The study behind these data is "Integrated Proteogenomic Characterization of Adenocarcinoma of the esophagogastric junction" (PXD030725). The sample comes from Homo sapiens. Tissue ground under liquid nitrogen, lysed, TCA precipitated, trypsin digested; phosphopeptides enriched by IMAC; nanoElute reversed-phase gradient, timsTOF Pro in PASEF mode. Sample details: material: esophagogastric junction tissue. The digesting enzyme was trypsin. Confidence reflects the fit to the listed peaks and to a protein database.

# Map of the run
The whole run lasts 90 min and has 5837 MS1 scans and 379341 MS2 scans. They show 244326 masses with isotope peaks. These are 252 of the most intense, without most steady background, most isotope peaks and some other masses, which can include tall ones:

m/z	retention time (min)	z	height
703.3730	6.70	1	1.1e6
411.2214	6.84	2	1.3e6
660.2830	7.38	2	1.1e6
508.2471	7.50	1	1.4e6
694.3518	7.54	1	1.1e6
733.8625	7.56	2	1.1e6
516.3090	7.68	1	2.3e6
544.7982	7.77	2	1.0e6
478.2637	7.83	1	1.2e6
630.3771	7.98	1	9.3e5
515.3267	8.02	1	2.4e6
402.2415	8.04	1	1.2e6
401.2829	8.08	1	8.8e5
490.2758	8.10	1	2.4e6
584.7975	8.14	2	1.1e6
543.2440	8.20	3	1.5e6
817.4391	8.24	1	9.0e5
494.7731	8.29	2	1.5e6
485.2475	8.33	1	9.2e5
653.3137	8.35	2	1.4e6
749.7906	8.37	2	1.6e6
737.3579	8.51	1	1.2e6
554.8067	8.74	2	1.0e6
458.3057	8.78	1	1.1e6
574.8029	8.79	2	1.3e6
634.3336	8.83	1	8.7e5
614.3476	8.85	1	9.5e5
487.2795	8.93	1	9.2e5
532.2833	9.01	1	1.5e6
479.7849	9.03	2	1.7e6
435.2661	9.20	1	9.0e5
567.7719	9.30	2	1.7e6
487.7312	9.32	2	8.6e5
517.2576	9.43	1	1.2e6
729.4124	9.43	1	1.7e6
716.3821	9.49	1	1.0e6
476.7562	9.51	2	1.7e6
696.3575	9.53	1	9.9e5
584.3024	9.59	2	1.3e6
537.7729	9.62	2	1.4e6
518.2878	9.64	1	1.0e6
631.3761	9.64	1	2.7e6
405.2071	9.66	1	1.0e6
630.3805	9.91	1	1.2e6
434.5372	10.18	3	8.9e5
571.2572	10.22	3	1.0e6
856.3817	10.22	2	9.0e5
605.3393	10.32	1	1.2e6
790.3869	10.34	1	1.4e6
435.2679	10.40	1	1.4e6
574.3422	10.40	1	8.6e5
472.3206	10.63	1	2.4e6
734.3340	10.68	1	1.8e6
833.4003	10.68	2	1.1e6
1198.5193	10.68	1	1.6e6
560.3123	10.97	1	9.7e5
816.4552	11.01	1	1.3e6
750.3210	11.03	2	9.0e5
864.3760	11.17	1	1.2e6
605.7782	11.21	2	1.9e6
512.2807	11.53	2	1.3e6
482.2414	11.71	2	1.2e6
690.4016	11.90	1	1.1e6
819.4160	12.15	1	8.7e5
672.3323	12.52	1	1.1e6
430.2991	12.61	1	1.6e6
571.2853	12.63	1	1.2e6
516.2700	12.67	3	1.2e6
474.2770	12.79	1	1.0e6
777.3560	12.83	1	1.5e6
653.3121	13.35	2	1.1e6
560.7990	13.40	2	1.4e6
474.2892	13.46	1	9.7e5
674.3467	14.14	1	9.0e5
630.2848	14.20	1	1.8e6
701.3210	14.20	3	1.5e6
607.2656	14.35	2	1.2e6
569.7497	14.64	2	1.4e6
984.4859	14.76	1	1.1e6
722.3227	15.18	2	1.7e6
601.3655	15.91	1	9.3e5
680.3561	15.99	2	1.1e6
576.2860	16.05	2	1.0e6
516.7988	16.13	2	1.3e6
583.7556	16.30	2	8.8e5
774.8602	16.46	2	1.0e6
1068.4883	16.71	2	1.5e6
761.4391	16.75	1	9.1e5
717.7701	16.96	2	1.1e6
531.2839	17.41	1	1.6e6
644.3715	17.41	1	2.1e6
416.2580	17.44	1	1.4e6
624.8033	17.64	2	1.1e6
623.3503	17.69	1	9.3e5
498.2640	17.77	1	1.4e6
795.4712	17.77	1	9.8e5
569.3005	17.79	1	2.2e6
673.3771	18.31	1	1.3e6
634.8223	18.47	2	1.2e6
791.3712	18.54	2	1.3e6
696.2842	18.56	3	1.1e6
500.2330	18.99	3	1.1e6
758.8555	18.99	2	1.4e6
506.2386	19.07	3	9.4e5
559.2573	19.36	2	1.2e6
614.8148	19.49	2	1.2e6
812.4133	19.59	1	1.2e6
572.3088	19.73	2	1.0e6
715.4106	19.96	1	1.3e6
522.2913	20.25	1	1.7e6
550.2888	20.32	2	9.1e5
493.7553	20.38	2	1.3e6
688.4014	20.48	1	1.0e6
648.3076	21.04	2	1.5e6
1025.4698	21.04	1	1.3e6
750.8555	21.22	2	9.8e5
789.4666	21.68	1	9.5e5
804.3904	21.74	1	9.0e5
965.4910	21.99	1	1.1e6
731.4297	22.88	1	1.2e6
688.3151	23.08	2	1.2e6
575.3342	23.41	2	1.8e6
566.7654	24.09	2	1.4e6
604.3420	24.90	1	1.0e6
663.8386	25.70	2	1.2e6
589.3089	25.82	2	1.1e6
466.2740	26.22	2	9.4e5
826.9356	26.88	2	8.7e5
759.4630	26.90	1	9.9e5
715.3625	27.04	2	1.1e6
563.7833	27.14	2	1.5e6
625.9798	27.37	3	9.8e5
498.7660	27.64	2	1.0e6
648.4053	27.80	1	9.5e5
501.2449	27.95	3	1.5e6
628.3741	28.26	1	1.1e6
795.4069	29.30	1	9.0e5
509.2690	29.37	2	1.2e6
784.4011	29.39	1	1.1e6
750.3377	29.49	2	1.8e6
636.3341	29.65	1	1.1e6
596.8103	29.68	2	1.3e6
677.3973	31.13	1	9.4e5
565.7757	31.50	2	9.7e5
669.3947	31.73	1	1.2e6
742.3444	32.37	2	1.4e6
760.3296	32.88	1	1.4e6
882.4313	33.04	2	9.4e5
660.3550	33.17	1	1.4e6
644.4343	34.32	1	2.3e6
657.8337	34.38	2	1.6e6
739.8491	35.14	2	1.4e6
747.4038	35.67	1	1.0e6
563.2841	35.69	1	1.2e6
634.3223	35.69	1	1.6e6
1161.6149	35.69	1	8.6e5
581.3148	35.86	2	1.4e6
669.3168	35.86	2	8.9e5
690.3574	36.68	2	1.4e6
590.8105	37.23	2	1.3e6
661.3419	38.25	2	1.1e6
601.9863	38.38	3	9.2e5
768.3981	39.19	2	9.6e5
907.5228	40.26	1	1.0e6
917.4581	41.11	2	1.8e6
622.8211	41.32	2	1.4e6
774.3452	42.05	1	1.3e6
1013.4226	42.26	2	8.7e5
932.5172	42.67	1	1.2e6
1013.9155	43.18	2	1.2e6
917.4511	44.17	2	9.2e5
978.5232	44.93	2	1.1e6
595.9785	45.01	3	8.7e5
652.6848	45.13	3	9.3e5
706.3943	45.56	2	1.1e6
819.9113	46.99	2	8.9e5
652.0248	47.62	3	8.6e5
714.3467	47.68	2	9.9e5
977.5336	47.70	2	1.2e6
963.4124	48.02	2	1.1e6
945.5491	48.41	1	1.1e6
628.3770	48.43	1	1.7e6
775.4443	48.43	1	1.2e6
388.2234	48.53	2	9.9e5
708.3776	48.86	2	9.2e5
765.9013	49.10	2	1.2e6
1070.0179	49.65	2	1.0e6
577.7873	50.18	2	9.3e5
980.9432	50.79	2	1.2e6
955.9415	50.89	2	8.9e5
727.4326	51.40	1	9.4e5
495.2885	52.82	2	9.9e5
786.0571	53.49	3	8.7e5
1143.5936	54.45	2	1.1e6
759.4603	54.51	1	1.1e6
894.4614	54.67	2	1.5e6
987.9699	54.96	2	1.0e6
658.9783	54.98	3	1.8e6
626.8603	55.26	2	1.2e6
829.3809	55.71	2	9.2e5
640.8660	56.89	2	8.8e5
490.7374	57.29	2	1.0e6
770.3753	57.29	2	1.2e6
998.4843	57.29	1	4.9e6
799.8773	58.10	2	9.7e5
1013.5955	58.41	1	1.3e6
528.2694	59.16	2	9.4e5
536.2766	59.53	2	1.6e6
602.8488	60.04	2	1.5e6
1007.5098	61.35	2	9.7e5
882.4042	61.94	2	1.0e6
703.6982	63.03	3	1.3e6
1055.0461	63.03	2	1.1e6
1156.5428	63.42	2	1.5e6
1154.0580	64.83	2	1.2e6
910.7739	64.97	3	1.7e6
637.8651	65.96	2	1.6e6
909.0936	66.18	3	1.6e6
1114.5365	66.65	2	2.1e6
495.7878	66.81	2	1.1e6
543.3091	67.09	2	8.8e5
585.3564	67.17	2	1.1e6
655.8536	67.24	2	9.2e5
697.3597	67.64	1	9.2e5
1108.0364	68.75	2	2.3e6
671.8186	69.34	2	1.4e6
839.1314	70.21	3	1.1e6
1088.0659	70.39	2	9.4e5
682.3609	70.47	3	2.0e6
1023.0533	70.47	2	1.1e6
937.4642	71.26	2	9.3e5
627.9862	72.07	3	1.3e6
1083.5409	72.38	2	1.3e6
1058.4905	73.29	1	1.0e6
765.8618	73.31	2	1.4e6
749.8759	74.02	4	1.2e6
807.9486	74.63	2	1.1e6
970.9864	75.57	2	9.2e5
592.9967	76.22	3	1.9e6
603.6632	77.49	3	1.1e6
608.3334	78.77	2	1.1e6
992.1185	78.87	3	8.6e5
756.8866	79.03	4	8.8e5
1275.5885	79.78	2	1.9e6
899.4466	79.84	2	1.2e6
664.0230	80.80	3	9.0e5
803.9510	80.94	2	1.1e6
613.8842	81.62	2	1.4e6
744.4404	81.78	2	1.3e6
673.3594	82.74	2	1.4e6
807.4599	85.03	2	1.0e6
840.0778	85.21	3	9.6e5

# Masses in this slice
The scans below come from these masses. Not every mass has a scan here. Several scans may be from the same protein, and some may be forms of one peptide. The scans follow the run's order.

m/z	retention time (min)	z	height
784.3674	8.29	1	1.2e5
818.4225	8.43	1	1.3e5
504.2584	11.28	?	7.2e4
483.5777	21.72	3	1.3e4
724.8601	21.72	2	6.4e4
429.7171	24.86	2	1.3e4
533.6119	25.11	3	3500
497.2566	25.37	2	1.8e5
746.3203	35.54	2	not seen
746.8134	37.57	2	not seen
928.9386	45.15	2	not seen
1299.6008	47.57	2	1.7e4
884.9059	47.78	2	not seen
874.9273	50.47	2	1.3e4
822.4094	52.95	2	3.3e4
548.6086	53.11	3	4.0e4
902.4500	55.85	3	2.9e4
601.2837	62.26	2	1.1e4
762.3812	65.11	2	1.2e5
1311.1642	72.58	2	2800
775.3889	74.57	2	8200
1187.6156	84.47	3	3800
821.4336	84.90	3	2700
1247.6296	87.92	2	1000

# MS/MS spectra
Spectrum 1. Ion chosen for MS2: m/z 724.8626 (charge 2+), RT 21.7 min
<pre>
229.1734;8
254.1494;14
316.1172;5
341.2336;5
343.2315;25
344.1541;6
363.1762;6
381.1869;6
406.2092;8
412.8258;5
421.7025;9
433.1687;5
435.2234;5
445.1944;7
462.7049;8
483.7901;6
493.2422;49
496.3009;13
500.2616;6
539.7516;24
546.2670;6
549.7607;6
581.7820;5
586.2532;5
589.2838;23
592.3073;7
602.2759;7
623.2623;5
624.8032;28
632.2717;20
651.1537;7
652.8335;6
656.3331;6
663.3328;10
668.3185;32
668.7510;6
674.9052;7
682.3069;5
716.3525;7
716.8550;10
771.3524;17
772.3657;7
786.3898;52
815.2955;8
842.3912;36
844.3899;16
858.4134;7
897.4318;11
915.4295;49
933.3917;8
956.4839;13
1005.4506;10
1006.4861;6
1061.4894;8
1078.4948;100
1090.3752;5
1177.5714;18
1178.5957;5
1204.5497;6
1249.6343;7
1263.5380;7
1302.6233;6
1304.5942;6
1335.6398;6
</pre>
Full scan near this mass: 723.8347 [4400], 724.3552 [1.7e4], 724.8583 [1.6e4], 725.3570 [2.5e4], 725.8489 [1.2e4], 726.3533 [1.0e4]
Explained peaks:
m/z 406.2092: y3 +C[Carbamidomethyl]VK
m/z 493.2422: y4 +S
m/z 592.3073: y5 +V
m/z 786.3898: y7 +GH
m/z 915.4295: y8 +E
m/z 1078.4948: y9 +Y
m/z 539.7516: y9²⁺
m/z 1177.5714: y10 +V
m/z 589.2838: y10²⁺
m/z 624.8032: y11²⁺ +A
m/z 1335.6398: y12 +S
m/z 668.3185: y12²⁺
m/z 663.3328: b6
m/z 956.4839: b9 +GHV
m/z 602.2759: b11²⁺ +SC[Carbamidomethyl]
m/z 1302.6233: b12 +V
m/z 897.4318: y8-H2O
m/z 254.1494: b3-H2O
m/z 716.3525: prec-NH3²⁺
m/z 381.1869: internal GHVS
m/z 716.8550: prec-NH3²⁺+i
Sequence: LSAVYEGHVSC[Carbamidomethyl]VK
Est. probability: 0.99

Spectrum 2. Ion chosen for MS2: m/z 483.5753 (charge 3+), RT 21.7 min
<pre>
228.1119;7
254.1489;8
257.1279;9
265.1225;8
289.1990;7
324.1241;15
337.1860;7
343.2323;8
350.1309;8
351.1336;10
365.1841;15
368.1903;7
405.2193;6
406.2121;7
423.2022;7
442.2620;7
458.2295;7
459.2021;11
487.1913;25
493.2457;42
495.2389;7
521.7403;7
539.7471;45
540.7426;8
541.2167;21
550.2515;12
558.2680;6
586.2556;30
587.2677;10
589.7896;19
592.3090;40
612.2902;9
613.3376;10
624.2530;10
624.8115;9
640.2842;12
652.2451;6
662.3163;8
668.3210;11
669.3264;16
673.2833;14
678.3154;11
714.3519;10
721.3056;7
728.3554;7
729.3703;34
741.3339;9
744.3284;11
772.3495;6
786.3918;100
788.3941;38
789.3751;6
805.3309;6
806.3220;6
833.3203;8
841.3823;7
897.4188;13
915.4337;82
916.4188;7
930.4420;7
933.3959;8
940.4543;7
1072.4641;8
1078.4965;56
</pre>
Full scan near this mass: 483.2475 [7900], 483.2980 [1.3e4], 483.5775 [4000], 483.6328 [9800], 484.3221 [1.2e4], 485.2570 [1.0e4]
Same neutral mass as scan 1, in a different charge state and at about the same time. The peaks in common include scan 1's y4, y5, y7, y8, y9, y9²⁺, y11²⁺ and y12²⁺.
Explained peaks:
m/z 406.2121: y3 +C[Carbamidomethyl]VK
m/z 493.2457: y4 +S
m/z 592.3090: y5 +V
m/z 729.3703: y6 +H
m/z 365.1841: y6²⁺
m/z 786.3918: y7 +G
m/z 915.4337: y8 +E
m/z 458.2295: y8²⁺
m/z 1078.4965: y9 +Y
m/z 539.7471: y9²⁺
m/z 624.8115: y11²⁺ +AV
m/z 668.3210: y12²⁺ +S
m/z 897.4188: y8-H2O
m/z 254.1489: b3-H2O
m/z 487.1913: internal YEGH
Sequence: LSAVYEGHVSC[Carbamidomethyl]VK
Est. probability: 0.99

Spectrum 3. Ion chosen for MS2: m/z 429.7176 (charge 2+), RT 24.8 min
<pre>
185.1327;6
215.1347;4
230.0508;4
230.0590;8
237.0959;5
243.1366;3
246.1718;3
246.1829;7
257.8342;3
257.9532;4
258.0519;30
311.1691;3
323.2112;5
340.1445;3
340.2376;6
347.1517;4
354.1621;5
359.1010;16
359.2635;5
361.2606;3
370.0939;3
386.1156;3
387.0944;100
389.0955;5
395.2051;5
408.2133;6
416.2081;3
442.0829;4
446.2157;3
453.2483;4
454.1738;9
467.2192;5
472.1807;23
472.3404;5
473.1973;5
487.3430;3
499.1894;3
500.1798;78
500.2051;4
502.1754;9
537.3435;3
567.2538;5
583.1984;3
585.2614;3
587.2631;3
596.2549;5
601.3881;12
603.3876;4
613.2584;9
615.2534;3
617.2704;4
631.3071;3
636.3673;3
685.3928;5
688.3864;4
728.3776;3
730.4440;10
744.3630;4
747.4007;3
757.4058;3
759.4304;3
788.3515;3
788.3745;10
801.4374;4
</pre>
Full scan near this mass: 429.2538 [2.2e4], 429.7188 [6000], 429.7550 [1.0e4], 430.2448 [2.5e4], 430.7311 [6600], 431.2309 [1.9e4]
Explained peaks: nothing assigned
Sequence: no confident match

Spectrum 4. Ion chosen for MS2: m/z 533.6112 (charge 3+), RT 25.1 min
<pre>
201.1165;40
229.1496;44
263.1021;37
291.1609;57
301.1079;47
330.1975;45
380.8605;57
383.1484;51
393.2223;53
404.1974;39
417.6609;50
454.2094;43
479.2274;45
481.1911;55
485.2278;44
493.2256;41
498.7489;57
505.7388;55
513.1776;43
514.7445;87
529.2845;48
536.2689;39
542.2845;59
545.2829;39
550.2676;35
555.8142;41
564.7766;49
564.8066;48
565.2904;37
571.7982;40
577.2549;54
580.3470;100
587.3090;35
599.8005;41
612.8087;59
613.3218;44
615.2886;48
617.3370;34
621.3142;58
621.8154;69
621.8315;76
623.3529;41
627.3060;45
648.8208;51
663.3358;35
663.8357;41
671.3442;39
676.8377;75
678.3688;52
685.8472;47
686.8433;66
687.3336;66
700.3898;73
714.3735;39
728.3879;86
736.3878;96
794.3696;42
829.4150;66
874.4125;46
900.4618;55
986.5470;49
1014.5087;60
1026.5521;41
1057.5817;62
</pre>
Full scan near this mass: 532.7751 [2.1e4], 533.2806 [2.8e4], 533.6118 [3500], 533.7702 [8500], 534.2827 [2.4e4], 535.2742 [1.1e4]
Explained peaks:
m/z 229.1496: y2 +PL
m/z 330.1975: y3 +T
m/z 580.3470: y5 +HI
m/z 1057.5817: y9
m/z 529.2845: y9²⁺
m/z 564.8066: y10²⁺ +A
m/z 621.8315: y11²⁺ +N
m/z 678.3688: y12²⁺ +I
m/z 685.8472: b13²⁺
m/z 555.8142: y10-H2O²⁺
m/z 613.3218: y11-NH3²⁺
m/z 676.8377: b13-H2O²⁺
Sequence: GADINAPDKHHITPL
Est. probability: 0.99

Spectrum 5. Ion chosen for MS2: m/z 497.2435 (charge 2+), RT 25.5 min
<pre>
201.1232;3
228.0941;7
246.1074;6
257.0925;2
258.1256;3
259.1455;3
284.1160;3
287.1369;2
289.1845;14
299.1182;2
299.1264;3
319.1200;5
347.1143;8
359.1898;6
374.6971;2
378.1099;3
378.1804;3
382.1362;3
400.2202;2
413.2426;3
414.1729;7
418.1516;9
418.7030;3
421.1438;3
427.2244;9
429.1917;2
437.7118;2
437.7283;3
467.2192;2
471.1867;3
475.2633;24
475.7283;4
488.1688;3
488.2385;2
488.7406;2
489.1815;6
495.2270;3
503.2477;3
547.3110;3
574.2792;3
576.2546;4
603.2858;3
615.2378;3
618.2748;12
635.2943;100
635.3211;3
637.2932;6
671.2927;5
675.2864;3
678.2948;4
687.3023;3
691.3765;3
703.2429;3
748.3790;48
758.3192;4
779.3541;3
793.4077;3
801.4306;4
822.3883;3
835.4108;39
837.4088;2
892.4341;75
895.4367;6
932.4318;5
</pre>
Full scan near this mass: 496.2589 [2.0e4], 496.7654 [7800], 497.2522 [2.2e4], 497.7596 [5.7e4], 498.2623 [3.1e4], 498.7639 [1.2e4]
Explained peaks:
m/z 289.1845: y3 +AAK
m/z 475.2633: y4 +W
m/z 635.2943: y5 +C[Carbamidomethyl]
m/z 748.3790: y6 +I
m/z 374.6971: y6²⁺
m/z 835.4108: y7 +S
m/z 892.4341: y8 +G
m/z 246.1074: b3 +TGS
m/z 359.1898: b4 +I
m/z 201.1232: y2-NH3
m/z 618.2748: y5-NH3
m/z 437.7118: y8-H2O²⁺
m/z 228.0941: b3-H2O
m/z 758.3192: b7-H2O
m/z 488.2385: prec-H2O²⁺
m/z 319.1200: internal C[Carbamidomethyl]W-CO
m/z 347.1143: internal C[Carbamidomethyl]W
m/z 418.1516: internal C[Carbamidomethyl]WA
m/z 488.7406: prec-H2O²⁺+i
Sequence: TGSIC[Carbamidomethyl]WAAK
Est. probability: 0.99

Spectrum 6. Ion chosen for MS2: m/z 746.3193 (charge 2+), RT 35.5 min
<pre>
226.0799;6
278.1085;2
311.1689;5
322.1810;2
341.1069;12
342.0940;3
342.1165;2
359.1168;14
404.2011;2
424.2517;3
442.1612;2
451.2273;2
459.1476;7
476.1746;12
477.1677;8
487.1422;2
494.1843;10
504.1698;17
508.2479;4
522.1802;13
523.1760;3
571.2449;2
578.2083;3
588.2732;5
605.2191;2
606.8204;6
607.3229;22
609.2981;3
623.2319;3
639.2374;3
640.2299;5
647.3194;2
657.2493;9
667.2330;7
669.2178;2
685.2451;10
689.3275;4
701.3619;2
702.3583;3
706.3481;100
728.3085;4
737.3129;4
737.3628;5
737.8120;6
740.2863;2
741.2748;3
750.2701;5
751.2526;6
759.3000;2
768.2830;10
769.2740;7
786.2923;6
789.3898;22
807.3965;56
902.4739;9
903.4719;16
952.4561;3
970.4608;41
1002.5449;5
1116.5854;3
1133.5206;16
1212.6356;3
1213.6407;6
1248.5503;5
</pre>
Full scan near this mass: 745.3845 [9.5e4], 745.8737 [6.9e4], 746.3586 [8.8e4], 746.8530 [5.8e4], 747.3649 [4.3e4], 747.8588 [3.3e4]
Explained peaks:
m/z 322.1810: y2 +FR
m/z 451.2273: y3 +E
m/z 508.2479: y4 +G
m/z 609.2981: y5 +T
m/z 706.3481: y6 +P
m/z 807.3965: y7 +T
m/z 404.2011: y7²⁺
m/z 970.4608: y8 +Y
m/z 1133.5206: y9 +Y
m/z 1248.5503: y10 +D
m/z 359.1168: b3 +END
m/z 522.1802: b4 +Y
m/z 685.2451: b5 +Y
m/z 786.2923: b6 +T
m/z 689.3275: y6-NH3
m/z 789.3898: y7-H2O
m/z 952.4561: y8-H2O
m/z 226.0799: b2-H2O
m/z 341.1069: b3-H2O
m/z 342.0940: b3-NH3
m/z 504.1698: b4-H2O
m/z 667.2330: b5-H2O
m/z 768.2830: b6-H2O
m/z 769.2740: b6-NH3
m/z 494.1843: a4
m/z 657.2493: a5
m/z 737.3129: prec-H2O²⁺
m/z 737.8120: prec-NH3²⁺
m/z 442.1612: internal DYY
Sequence: ENDYYTPTGEFR
Est. probability: 0.99
Probably mixed in: YNPNVLPVQC[Carbamidomethyl]TGK (2+), giving b5 588.2732, b6 701.3619, y8 902.4739, y11 1212.6356

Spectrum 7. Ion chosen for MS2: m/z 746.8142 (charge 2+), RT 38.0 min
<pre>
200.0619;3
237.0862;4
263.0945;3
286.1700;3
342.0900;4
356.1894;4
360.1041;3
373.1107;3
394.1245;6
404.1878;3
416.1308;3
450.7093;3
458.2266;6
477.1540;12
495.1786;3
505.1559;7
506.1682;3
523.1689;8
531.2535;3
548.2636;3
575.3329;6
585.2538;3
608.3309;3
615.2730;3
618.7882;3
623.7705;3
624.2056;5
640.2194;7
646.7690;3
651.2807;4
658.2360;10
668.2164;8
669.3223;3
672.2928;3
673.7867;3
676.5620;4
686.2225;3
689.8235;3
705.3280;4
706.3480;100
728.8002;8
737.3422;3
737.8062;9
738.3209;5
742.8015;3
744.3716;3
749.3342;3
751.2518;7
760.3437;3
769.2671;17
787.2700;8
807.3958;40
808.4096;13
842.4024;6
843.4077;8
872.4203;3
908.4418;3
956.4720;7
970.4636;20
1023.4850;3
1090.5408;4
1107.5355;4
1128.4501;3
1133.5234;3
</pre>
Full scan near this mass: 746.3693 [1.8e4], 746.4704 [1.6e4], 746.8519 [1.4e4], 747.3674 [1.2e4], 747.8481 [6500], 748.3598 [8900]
Against scan 6, the neutral mass is about 0.99 Da heavier. Shared peaks include scan 6's y6, y7, y8 and y9. Shifted by that mass: that scan's b3 to 360.1041, b4 to 523.1689, b5 to 686.2225, b6 to 787.2700.
Explained peaks:
m/z 706.3480: y6
m/z 807.3958: y7 +T
m/z 970.4636: y8 +Y
m/z 1133.5234: y9 +Y
m/z 360.1041: b3 +EN[Deamidated]D
m/z 523.1689: b4 +Y
m/z 686.2225: b5 +Y
m/z 787.2700: b6 +T
m/z 673.7867: y11-NH3²⁺
m/z 342.0900: b3-H2O
m/z 505.1559: b4-H2O
m/z 668.2164: b5-H2O
m/z 769.2671: b6-H2O
m/z 658.2360: a5
m/z 737.8062: prec-H2O²⁺
m/z 394.1245: internal N[Deamidated]DY
Sequence: EN[Deamidated]DYYTPTGEFR
Est. probability: 0.70

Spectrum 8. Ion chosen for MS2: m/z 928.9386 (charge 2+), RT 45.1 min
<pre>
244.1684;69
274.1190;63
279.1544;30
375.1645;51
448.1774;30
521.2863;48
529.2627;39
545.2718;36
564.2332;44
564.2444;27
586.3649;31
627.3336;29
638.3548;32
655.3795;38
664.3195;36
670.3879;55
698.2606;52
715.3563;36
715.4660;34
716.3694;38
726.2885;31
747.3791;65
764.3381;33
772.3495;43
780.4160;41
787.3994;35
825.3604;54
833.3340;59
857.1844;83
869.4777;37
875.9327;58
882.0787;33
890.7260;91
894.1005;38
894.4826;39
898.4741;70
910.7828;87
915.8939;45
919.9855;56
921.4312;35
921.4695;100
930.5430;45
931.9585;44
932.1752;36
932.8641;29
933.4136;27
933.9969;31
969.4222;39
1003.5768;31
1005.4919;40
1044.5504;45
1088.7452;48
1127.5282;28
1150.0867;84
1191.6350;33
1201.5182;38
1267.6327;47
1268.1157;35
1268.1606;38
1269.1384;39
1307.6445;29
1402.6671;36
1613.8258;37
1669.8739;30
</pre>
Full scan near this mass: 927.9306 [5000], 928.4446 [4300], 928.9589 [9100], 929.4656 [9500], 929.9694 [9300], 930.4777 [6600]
Explained peaks:
m/z 969.4222: y7
m/z 274.1190: b2 +C[Carbamidomethyl]I
m/z 545.2718: b5 +GIT
m/z 787.3994: b7 +IE
m/z 1044.5504: b9 +TR
m/z 698.2606: y5-H2O
m/z 1402.6671: b12-NH3
Sequence: C[Carbamidomethyl]IGITIETRPDYC[Carbamidomethyl]MK
Est. probability: 0.90

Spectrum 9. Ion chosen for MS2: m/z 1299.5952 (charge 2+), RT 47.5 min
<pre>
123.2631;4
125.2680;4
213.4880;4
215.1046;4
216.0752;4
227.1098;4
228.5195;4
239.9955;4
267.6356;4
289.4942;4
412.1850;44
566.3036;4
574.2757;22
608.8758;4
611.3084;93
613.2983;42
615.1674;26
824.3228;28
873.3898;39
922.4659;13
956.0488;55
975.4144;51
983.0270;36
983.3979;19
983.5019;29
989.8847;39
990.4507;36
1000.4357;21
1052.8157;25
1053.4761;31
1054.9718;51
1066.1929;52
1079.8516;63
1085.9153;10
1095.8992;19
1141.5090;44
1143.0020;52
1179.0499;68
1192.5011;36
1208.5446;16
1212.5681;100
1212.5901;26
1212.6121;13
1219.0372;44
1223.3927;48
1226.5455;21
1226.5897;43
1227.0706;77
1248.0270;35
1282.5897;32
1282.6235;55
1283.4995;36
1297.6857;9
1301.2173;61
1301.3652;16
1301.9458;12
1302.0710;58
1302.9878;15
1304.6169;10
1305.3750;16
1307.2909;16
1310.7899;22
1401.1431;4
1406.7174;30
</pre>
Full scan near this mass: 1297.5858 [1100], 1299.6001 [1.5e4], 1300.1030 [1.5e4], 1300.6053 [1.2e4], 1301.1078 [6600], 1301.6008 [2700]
Explained peaks:
m/z 574.2757: y5
m/z 990.4507: y10
m/z 1192.5011: y12 +DS
m/z 1212.5681: y23²⁺
m/z 611.3084: b6
m/z 922.4659: b9 +PDV
m/z 1053.4761: b10 +M
m/z 1406.7174: b13 +KPQ
m/z 1141.5090: b22²⁺
m/z 1226.5897: b24²⁺ +AV
Sequence: SSPPELPDVMKPQDSGSSANEQAVQ
Est. probability: 0.25

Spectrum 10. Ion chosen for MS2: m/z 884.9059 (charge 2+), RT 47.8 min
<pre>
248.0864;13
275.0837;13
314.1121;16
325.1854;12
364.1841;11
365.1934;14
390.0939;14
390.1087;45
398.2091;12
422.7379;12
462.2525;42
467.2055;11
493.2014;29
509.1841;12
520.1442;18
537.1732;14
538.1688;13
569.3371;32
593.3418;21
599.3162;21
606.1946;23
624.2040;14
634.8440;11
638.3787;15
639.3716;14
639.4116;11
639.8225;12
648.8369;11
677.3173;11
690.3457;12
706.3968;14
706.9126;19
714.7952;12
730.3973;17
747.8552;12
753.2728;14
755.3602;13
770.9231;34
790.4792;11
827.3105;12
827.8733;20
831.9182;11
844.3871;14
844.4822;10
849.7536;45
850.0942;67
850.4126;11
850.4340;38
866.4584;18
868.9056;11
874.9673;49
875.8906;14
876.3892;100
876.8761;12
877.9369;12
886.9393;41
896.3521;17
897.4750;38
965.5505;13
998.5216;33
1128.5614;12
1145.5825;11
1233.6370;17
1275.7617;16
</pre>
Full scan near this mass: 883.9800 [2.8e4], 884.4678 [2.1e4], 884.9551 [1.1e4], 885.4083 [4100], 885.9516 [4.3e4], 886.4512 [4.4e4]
Explained peaks:
m/z 462.2525: y4
m/z 599.3162: y5 +H
m/z 897.4750: y8 +GLQ
m/z 998.5216: y9 +T
m/z 1145.5825: y10 +F
m/z 690.3457: y12²⁺ +FS
m/z 747.8552: y13²⁺ +D
m/z 827.8733: y14²⁺ +C[Carbamidomethyl]
m/z 275.0837: b2 +NC[Carbamidomethyl]
m/z 390.1087: b3 +D
m/z 537.1732: b4 +F
m/z 624.2040: b5 +S
m/z 1128.5614: y10-NH3
m/z 520.1442: b4-NH3
m/z 606.1946: b5-H2O
m/z 875.8906: prec-H2O²⁺
m/z 876.3892: prec-NH3²⁺
m/z 365.1934: internal QHV
Sequence: NC[Carbamidomethyl]DFSFTGLQHVTDK
Est. probability: 0.99

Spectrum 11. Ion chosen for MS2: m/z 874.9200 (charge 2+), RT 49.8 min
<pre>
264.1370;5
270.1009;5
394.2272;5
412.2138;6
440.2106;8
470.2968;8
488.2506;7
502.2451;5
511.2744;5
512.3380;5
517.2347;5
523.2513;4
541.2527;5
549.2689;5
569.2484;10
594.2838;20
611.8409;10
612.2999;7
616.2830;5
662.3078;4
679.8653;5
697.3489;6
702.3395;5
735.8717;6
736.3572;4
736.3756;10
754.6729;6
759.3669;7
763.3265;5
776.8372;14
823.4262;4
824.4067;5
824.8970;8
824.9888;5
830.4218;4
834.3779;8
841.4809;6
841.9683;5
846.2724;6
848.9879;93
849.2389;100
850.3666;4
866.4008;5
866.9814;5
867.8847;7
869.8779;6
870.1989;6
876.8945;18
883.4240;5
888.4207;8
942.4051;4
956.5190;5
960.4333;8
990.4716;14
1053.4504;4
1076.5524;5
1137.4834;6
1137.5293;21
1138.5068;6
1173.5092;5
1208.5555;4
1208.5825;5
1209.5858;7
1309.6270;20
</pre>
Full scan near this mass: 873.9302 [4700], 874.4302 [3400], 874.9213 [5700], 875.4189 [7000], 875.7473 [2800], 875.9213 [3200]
Explained peaks:
m/z 990.4716: y9
m/z 1137.5293: y10 +F
m/z 1208.5825: y11 +A
m/z 1309.6270: y12 +T
m/z 440.2106: b5
m/z 541.2527: b6 +T
m/z 612.2999: b7 +A
m/z 759.3669: b8 +F
m/z 888.4207: b9 +E
m/z 523.2513: b6-H2O
m/z 594.2838: b7-H2O
m/z 866.4008: prec-NH3²⁺
Sequence: GPDGLTAFEATDN[Deamidated]QAIK
Est. probability: 0.55
Competing matches: GPDGLTAFEATDNQ[Deamidated]AIK - 0.15

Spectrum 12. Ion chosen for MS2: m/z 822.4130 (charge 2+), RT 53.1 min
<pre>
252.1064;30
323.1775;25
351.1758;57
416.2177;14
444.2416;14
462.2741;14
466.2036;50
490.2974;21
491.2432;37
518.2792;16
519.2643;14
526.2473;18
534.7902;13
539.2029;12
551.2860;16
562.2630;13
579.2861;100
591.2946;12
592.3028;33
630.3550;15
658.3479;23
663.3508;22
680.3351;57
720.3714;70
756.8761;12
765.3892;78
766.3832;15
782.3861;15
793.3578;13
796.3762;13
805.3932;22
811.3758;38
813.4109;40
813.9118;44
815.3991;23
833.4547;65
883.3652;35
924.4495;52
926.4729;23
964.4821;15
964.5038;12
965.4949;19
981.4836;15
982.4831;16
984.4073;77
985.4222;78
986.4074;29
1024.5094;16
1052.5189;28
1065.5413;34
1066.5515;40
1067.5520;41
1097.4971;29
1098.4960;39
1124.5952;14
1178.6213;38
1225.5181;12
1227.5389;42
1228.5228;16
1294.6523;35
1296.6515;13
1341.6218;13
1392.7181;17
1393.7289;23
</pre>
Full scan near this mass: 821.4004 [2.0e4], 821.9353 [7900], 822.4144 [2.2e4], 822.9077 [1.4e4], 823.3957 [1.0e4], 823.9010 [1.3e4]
Explained peaks:
m/z 592.3028: y5
m/z 663.3508: y6 +A
m/z 720.3714: y7 +G
m/z 833.4547: y8 +L
m/z 964.5038: y9 +M
m/z 1065.5413: y10 +T
m/z 1178.6213: y11 +L
m/z 1392.7181: y13 +VD
m/z 765.3892: y14²⁺ +H
m/z 252.1064: b3 +GGH
m/z 351.1758: b4 +V
m/z 466.2036: b5 +D
m/z 579.2861: b6 +L
m/z 680.3351: b7 +T
m/z 811.3758: b8 +M
m/z 924.4495: b9 +L
m/z 981.4836: b10 +G
m/z 491.2432: b10²⁺
m/z 1052.5189: b11 +A
m/z 444.2416: y4-NH3
m/z 756.8761: y14-NH3²⁺
m/z 793.3578: b8-H2O
m/z 813.4109: prec-H2O²⁺
m/z 813.9118: prec-NH3²⁺
m/z 982.4831: b10+i
m/z 1066.5515: y10+i
m/z 1067.5520: y10+2i
m/z 1393.7289: y13+i
Sequence: GGHVDLTMLGAMQVSK
Est. probability: 0.99

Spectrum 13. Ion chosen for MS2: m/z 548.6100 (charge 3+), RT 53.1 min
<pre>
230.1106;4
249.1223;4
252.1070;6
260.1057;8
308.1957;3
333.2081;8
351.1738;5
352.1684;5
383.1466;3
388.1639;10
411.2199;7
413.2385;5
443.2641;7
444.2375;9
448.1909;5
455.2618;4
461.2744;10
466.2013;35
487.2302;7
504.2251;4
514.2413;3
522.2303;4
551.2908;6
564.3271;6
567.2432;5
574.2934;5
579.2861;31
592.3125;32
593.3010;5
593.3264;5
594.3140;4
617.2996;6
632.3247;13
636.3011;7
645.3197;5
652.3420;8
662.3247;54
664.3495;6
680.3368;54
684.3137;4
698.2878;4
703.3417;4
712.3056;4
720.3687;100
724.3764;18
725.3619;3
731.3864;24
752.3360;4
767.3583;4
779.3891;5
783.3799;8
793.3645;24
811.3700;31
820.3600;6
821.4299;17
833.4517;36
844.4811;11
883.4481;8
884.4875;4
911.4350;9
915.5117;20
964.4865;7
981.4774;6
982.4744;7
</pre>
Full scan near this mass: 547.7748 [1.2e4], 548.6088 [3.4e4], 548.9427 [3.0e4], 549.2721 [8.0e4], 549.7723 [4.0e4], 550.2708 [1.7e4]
Same neutral mass as scan 12, in a different charge state and at about the same time. The peaks in common include scan 12's b6, b7, b8, b10, y5, y7, y8 and y9.
Explained peaks:
m/z 333.2081: y3 +VSK
m/z 461.2744: y4 +Q
m/z 592.3125: y5 +M
m/z 720.3687: y7 +GA
m/z 833.4517: y8 +L
m/z 964.4865: y9 +M
m/z 252.1070: b3 +GGH
m/z 351.1738: b4 +V
m/z 466.2013: b5 +D
m/z 579.2861: b6 +L
m/z 680.3368: b7 +T
m/z 811.3700: b8 +M
m/z 981.4774: b10 +LG
m/z 443.2641: y4-H2O
m/z 444.2375: y4-NH3
m/z 574.2934: y5-H2O
m/z 703.3417: y7-NH3
m/z 448.1909: b5-H2O
m/z 662.3247: b7-H2O
m/z 793.3645: b8-H2O
m/z 551.2908: a6
m/z 652.3420: a7
m/z 783.3799: a8
m/z 260.1057: internal MQ
m/z 388.1639: internal GAMQ
Sequence: GGHVDLTMLGAMQVSK
Est. probability: 0.99

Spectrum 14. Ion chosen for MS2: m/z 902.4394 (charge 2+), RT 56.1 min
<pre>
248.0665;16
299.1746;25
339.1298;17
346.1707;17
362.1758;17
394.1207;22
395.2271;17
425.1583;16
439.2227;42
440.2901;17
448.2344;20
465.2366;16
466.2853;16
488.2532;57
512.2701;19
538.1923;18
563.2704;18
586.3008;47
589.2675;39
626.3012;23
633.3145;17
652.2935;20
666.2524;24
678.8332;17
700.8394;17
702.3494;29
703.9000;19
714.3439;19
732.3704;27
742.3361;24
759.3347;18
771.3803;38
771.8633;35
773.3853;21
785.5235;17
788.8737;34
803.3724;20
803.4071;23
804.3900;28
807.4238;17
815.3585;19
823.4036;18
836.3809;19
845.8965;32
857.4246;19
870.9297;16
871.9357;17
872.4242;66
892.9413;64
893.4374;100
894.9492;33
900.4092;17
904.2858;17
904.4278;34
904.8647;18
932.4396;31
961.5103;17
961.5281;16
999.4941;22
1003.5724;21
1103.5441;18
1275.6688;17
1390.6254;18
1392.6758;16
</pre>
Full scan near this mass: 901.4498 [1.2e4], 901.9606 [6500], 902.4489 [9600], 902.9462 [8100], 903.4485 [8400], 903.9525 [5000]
Explained peaks: nothing assigned
Sequence: unidentified

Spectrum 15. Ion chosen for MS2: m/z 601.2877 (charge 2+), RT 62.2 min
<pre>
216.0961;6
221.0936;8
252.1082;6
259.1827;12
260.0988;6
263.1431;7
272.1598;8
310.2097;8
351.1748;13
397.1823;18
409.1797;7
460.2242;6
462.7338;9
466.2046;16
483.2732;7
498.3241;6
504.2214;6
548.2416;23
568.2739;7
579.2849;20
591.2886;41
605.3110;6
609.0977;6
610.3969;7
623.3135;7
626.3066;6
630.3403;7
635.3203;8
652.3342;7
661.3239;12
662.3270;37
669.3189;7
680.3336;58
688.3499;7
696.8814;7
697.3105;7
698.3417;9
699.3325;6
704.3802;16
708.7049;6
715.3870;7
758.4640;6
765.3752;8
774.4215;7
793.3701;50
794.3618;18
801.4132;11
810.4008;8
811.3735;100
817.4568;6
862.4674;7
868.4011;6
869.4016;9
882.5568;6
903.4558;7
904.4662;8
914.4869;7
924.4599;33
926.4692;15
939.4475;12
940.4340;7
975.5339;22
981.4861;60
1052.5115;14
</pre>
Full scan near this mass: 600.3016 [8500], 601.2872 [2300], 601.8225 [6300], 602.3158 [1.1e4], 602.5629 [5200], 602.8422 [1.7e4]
Compared with scan 13, this peptide measures about 442.25 Da lighter. The peaks in common include that scan's b3, b4, b5, b6, b7, b8 and b10.
Explained peaks:
m/z 221.0936: y2 +AM
m/z 252.1082: b3 +GGH
m/z 351.1748: b4 +V
m/z 466.2046: b5 +D
m/z 579.2849: b6 +L
m/z 680.3336: b7 +T
m/z 811.3735: b8 +M
m/z 924.4599: b9 +L
m/z 462.7338: b9²⁺
m/z 981.4861: b10 +G
m/z 1052.5115: b11 +A
m/z 662.3270: b7-H2O
m/z 793.3701: b8-H2O
m/z 397.1823: b8-H2O²⁺
m/z 652.3342: a7
m/z 409.1797: internal GHVD
Sequence: GGHVDLTMLGAM
Est. probability: 0.99

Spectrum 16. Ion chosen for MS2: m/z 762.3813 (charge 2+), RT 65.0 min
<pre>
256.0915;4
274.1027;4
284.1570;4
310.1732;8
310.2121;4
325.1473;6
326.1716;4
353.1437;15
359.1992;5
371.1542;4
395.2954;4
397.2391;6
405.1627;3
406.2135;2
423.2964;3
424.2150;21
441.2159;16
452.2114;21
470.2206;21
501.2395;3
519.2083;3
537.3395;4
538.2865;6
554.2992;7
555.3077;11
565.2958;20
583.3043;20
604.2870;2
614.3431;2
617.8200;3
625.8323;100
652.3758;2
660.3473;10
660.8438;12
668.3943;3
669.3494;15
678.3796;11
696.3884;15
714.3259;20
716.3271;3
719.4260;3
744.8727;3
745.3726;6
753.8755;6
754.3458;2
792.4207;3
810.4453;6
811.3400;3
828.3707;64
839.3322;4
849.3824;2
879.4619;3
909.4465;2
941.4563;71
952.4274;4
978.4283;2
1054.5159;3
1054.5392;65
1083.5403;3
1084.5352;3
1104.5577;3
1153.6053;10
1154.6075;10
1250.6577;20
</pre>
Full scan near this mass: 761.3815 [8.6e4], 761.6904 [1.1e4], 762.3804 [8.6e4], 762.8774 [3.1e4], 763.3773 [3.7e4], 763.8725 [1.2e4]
Explained peaks:
m/z 310.1732: y2 +YK
m/z 441.2159: y3 +M
m/z 554.2992: y4 +L
m/z 714.3259: y5 +C[Carbamidomethyl]
m/z 828.3707: y6 +N
m/z 941.4563: y7 +L
m/z 1054.5392: y8 +L
m/z 1153.6053: y9 +V
m/z 1250.6577: y10 +P
m/z 625.8323: y10²⁺
m/z 669.3494: y11²⁺ +S
m/z 274.1027: b3 +EGS
m/z 371.1542: b4 +P
m/z 470.2206: b5 +V
m/z 583.3043: b6 +L
m/z 696.3884: b7 +L
m/z 1083.5403: b10 +NC[Carbamidomethyl]L
m/z 811.3400: y6-NH3
m/z 660.3473: y11-H2O²⁺
m/z 660.8438: y11-NH3²⁺
m/z 256.0915: b3-H2O
m/z 353.1437: b4-H2O
m/z 452.2114: b5-H2O
m/z 565.2958: b6-H2O
m/z 678.3796: b7-H2O
m/z 792.4207: b8-H2O
m/z 555.3077: a6
m/z 668.3943: a7
m/z 753.8755: prec-NH3²⁺
m/z 284.1570: internal SPV
m/z 310.2121: internal PVL
m/z 405.1627: internal C[Carbamidomethyl]LM
m/z 423.2964: internal PVLL
m/z 537.3395: internal PVLLN
m/z 1084.5352: b10+i
m/z 1154.6075: y9+i
Sequence: EGSPVLLNC[Carbamidomethyl]LMYK
Est. probability: 0.99

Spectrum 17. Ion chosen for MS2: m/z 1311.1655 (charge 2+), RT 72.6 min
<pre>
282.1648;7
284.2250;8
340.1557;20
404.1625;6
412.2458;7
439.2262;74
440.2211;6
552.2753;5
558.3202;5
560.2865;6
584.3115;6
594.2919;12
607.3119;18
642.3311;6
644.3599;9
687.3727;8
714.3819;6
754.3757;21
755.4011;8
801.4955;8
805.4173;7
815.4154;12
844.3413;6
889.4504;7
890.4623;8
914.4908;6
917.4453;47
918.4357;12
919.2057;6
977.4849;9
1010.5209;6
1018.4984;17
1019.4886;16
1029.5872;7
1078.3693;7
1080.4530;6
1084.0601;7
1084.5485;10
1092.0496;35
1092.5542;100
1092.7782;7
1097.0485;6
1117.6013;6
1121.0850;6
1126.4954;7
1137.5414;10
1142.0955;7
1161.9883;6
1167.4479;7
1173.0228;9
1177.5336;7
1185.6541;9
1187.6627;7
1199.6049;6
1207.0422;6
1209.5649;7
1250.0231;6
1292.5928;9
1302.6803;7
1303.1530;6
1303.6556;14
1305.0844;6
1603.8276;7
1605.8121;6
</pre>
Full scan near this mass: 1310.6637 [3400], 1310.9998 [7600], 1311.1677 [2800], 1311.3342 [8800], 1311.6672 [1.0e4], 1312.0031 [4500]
Explained peaks:
m/z 558.3202: y6
m/z 687.3727: y7 +E
m/z 815.4154: y8 +Q
m/z 914.4908: y9 +V
m/z 1185.6541: y12 +GTL
m/z 1603.8276: y16
m/z 1092.0496: y21²⁺
m/z 340.1557: b5
m/z 439.2262: b6 +V
m/z 607.3119: b8 +PA
m/z 754.3757: b9 +F
m/z 917.4453: b10 +Y
m/z 1018.4984: b11 +T
m/z 889.4504: a10
Sequence: [Delta:H(2)C(2)]-AGGAGVPAFYTPTGYGTLVQEGGSPIK
Est. probability: 0.40

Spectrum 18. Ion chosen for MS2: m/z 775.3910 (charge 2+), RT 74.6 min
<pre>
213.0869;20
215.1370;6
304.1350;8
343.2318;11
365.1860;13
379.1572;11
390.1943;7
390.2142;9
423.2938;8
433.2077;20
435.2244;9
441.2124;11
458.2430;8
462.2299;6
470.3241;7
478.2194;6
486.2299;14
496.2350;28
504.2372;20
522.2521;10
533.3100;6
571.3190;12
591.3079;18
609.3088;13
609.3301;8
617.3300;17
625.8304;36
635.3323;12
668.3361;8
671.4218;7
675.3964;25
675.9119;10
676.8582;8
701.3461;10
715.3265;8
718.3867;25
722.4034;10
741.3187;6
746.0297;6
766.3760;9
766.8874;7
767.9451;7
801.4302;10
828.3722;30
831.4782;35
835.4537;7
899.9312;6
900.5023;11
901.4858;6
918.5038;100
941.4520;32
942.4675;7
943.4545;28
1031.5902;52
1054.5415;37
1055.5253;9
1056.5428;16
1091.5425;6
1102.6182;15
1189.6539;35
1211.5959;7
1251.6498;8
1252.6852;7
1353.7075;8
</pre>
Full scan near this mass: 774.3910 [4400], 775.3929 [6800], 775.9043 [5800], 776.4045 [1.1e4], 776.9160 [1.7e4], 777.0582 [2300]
Against scan 16, the neutral mass is about 26.02 Da heavier. Shared peaks include that scan's y3, y6, y7, y8 and y10²⁺. Shifted by that mass: scan 16's b5 to 496.2350, b6 to 609.3301, b7 to 722.4034.
Explained peaks:
m/z 441.2124: y3 +MYK
m/z 828.3722: y6 +NC[Carbamidomethyl]L
m/z 941.4520: y7 +L
m/z 1054.5415: y8 +L
m/z 625.8304: y10²⁺ +PV
m/z 213.0869: b2 +[Delta:H(2)C(2)]-EG
m/z 496.2350: b5 +SPV
m/z 609.3301: b6 +L
m/z 722.4034: b7 +L
m/z 617.3300: y10-NH3²⁺
m/z 379.1572: b4-H2O
m/z 478.2194: b5-H2O
m/z 591.3079: b6-H2O
m/z 1091.5425: b10-H2O
m/z 766.3760: prec-H2O²⁺
m/z 766.8874: prec-NH3²⁺
m/z 423.2938: internal PVLL
Sequence: [Delta:H(2)C(2)]-EGSPVLLNC[Carbamidomethyl]LMYK
Est. probability: 0.75

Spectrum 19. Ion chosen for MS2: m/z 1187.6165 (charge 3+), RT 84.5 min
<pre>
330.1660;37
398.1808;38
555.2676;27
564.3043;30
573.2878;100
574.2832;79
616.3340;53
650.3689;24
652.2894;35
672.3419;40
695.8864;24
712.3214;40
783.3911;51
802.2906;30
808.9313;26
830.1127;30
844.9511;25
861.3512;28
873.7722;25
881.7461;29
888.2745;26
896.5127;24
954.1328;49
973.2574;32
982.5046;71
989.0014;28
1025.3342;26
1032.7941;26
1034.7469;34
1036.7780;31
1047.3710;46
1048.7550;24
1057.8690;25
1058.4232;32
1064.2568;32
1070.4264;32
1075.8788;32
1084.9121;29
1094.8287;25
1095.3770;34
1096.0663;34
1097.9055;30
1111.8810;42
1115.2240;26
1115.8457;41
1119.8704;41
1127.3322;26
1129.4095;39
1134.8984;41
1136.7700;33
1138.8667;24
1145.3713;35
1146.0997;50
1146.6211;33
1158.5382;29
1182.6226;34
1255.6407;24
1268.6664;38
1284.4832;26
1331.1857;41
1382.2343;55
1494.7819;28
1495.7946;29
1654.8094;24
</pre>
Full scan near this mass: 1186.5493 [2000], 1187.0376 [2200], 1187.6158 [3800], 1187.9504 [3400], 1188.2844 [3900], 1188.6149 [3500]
Explained peaks:
m/z 695.8864: y11²⁺
m/z 808.9313: y13²⁺ +PE
m/z 1096.0663: y19²⁺
m/z 1331.1857: y23²⁺
m/z 1494.7819: y26²⁺ +VEV
m/z 573.2878: b6
m/z 783.3911: b8-H2O
Sequence: AAETTVVEVEEIVDIGAFAPEDIHIPQIYVHR
Est. probability: 0.60

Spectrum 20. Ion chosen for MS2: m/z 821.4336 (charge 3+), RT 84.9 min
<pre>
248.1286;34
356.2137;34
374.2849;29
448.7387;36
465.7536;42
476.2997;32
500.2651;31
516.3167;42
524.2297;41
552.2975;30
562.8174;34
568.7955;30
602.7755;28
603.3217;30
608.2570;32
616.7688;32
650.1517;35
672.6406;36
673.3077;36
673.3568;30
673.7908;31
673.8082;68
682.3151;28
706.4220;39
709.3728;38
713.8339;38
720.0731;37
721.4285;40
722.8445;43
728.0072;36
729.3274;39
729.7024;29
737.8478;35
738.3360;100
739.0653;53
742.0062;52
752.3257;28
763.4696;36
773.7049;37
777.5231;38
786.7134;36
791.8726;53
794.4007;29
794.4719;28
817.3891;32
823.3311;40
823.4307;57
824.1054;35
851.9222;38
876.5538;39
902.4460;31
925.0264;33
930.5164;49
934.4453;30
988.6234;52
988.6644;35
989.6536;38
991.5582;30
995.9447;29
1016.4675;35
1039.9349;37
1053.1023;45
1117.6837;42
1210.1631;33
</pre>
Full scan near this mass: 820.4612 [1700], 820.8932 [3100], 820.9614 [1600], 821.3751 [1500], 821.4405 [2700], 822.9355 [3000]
Explained peaks:
m/z 1117.6837: y9
m/z 476.2997: b4
m/z 448.7387: b8²⁺
m/z 524.2297: b9²⁺ +C[Trioxidation]
m/z 616.7688: b11²⁺ +GQ
m/z 673.3077: b12²⁺ +L
m/z 737.8478: b13²⁺ +E
m/z 608.2570: b11-NH3²⁺
m/z 729.3274: b13-NH3²⁺
Sequence: KPLHYAADC[Trioxidation]GQLEILEFLLLK
Est. probability: 0.40

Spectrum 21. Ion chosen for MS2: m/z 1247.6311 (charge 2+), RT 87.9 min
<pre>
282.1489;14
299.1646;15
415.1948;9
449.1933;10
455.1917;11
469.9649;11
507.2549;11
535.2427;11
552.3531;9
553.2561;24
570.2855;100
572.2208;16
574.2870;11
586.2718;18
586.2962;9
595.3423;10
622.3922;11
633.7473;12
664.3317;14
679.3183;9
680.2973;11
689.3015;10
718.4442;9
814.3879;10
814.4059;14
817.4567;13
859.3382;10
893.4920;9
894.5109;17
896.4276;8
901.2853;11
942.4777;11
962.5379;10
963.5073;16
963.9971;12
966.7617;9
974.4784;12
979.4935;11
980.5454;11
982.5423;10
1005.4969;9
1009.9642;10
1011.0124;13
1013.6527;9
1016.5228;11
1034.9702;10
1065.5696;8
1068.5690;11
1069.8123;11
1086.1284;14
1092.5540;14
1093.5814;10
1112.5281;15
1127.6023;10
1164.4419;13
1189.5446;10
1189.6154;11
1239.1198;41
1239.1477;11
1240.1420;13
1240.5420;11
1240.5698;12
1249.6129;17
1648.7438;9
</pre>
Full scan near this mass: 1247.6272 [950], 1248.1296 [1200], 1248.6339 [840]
Explained peaks:
m/z 586.2962: y4
m/z 814.4059: y6 +LD
m/z 1127.6023: y9 +LSL
m/z 570.2855: b6
m/z 893.4920: b9 +PIL
m/z 980.5454: b10 +S
m/z 282.1489: b3-NH3
m/z 553.2561: b6-NH3
m/z 962.5379: b10-H2O
m/z 963.5073: b10-NH3
m/z 1092.5540: b11-NH3
m/z 1239.1198: prec-NH3²⁺
Sequence: QGLN[Deamidated]GVPILSEEELSLLDEFYK
Est. probability: 0.35

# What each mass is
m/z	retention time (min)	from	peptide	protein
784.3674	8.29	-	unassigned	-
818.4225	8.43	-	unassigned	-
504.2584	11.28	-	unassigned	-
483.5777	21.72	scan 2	LSAVYEGHVSC[Carbamidomethyl]VK	MTPN
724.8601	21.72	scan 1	LSAVYEGHVSC[Carbamidomethyl]VK	MTPN
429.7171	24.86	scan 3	unassigned	-
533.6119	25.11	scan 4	GADINAPDKHHITPL	MTPN
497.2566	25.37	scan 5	TGSIC[Carbamidomethyl]WAAK	STT3A
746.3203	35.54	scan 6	ENDYYTPTGEFR	STT3A
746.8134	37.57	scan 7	EN[Deamidated]DYYTPTGEFR (uncertain)	STT3A, if the peptide is right
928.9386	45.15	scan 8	C[Carbamidomethyl]IGITIETRPDYC[Carbamidomethyl]MK	ELP3
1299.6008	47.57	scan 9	SSPPELPDVMKPQDSGSSANEQAVQ (only a guess)	ELOB, if the peptide is right
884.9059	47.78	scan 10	NC[Carbamidomethyl]DFSFTGLQHVTDK	OSGEPL1
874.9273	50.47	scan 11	GPDGLTAFEATDN[Deamidated]QAIK (uncertain)	MTPN, if the peptide is right
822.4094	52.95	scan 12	GGHVDLTMLGAMQVSK	OXCT1
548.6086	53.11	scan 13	GGHVDLTMLGAMQVSK	OXCT1
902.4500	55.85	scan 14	unassigned	-
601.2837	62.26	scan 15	GGHVDLTMLGAM	OXCT1
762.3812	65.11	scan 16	EGSPVLLNC[Carbamidomethyl]LMYK	STT3A
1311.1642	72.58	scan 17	[Delta:H(2)C(2)]-AGGAGVPAFYTPTGYGTLVQEGGSPIK (only a guess)	OXCT1, if the peptide is right
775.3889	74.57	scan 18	[Delta:H(2)C(2)]-EGSPVLLNC[Carbamidomethyl]LMYK (uncertain)	STT3A, if the peptide is right
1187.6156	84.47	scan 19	AAETTVVEVEEIVDIGAFAPEDIHIPQIYVHR (uncertain)	OXCT1, if the peptide is right
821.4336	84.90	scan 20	KPLHYAADC[Trioxidation]GQLEILEFLLLK (only a guess)	MTPN, if the peptide is right
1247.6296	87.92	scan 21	QGLN[Deamidated]GVPILSEEELSLLDEFYK (only a guess)	CAPRIN1, if the peptide is right

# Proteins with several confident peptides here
- Scans 1, 2 and 4: 2 peptides of Myotrophin (MTPN, P58546). These scans cover residues 58-85 of its 118 residues. Scans 11 and 20 may belong here too.
- Scans 5, 6 and 16: 3 peptides of Dolichyl-diphosphooligosaccharide--protein glycosyltransferase subunit STT3A (STT3A, P46977). These scans cover residues 189-197, 614-625 and 629-641 of its 705 residues. Scans 7 and 18 may belong here too.
- Scans 12, 13 and 15: 2 peptides of Succinyl-CoA:3-ketoacid coenzyme A transferase 1, mitochondrial (OXCT1, P55809). These scans cover residues 391-406 of its 520 residues. Scans 17 and 19 may belong here too.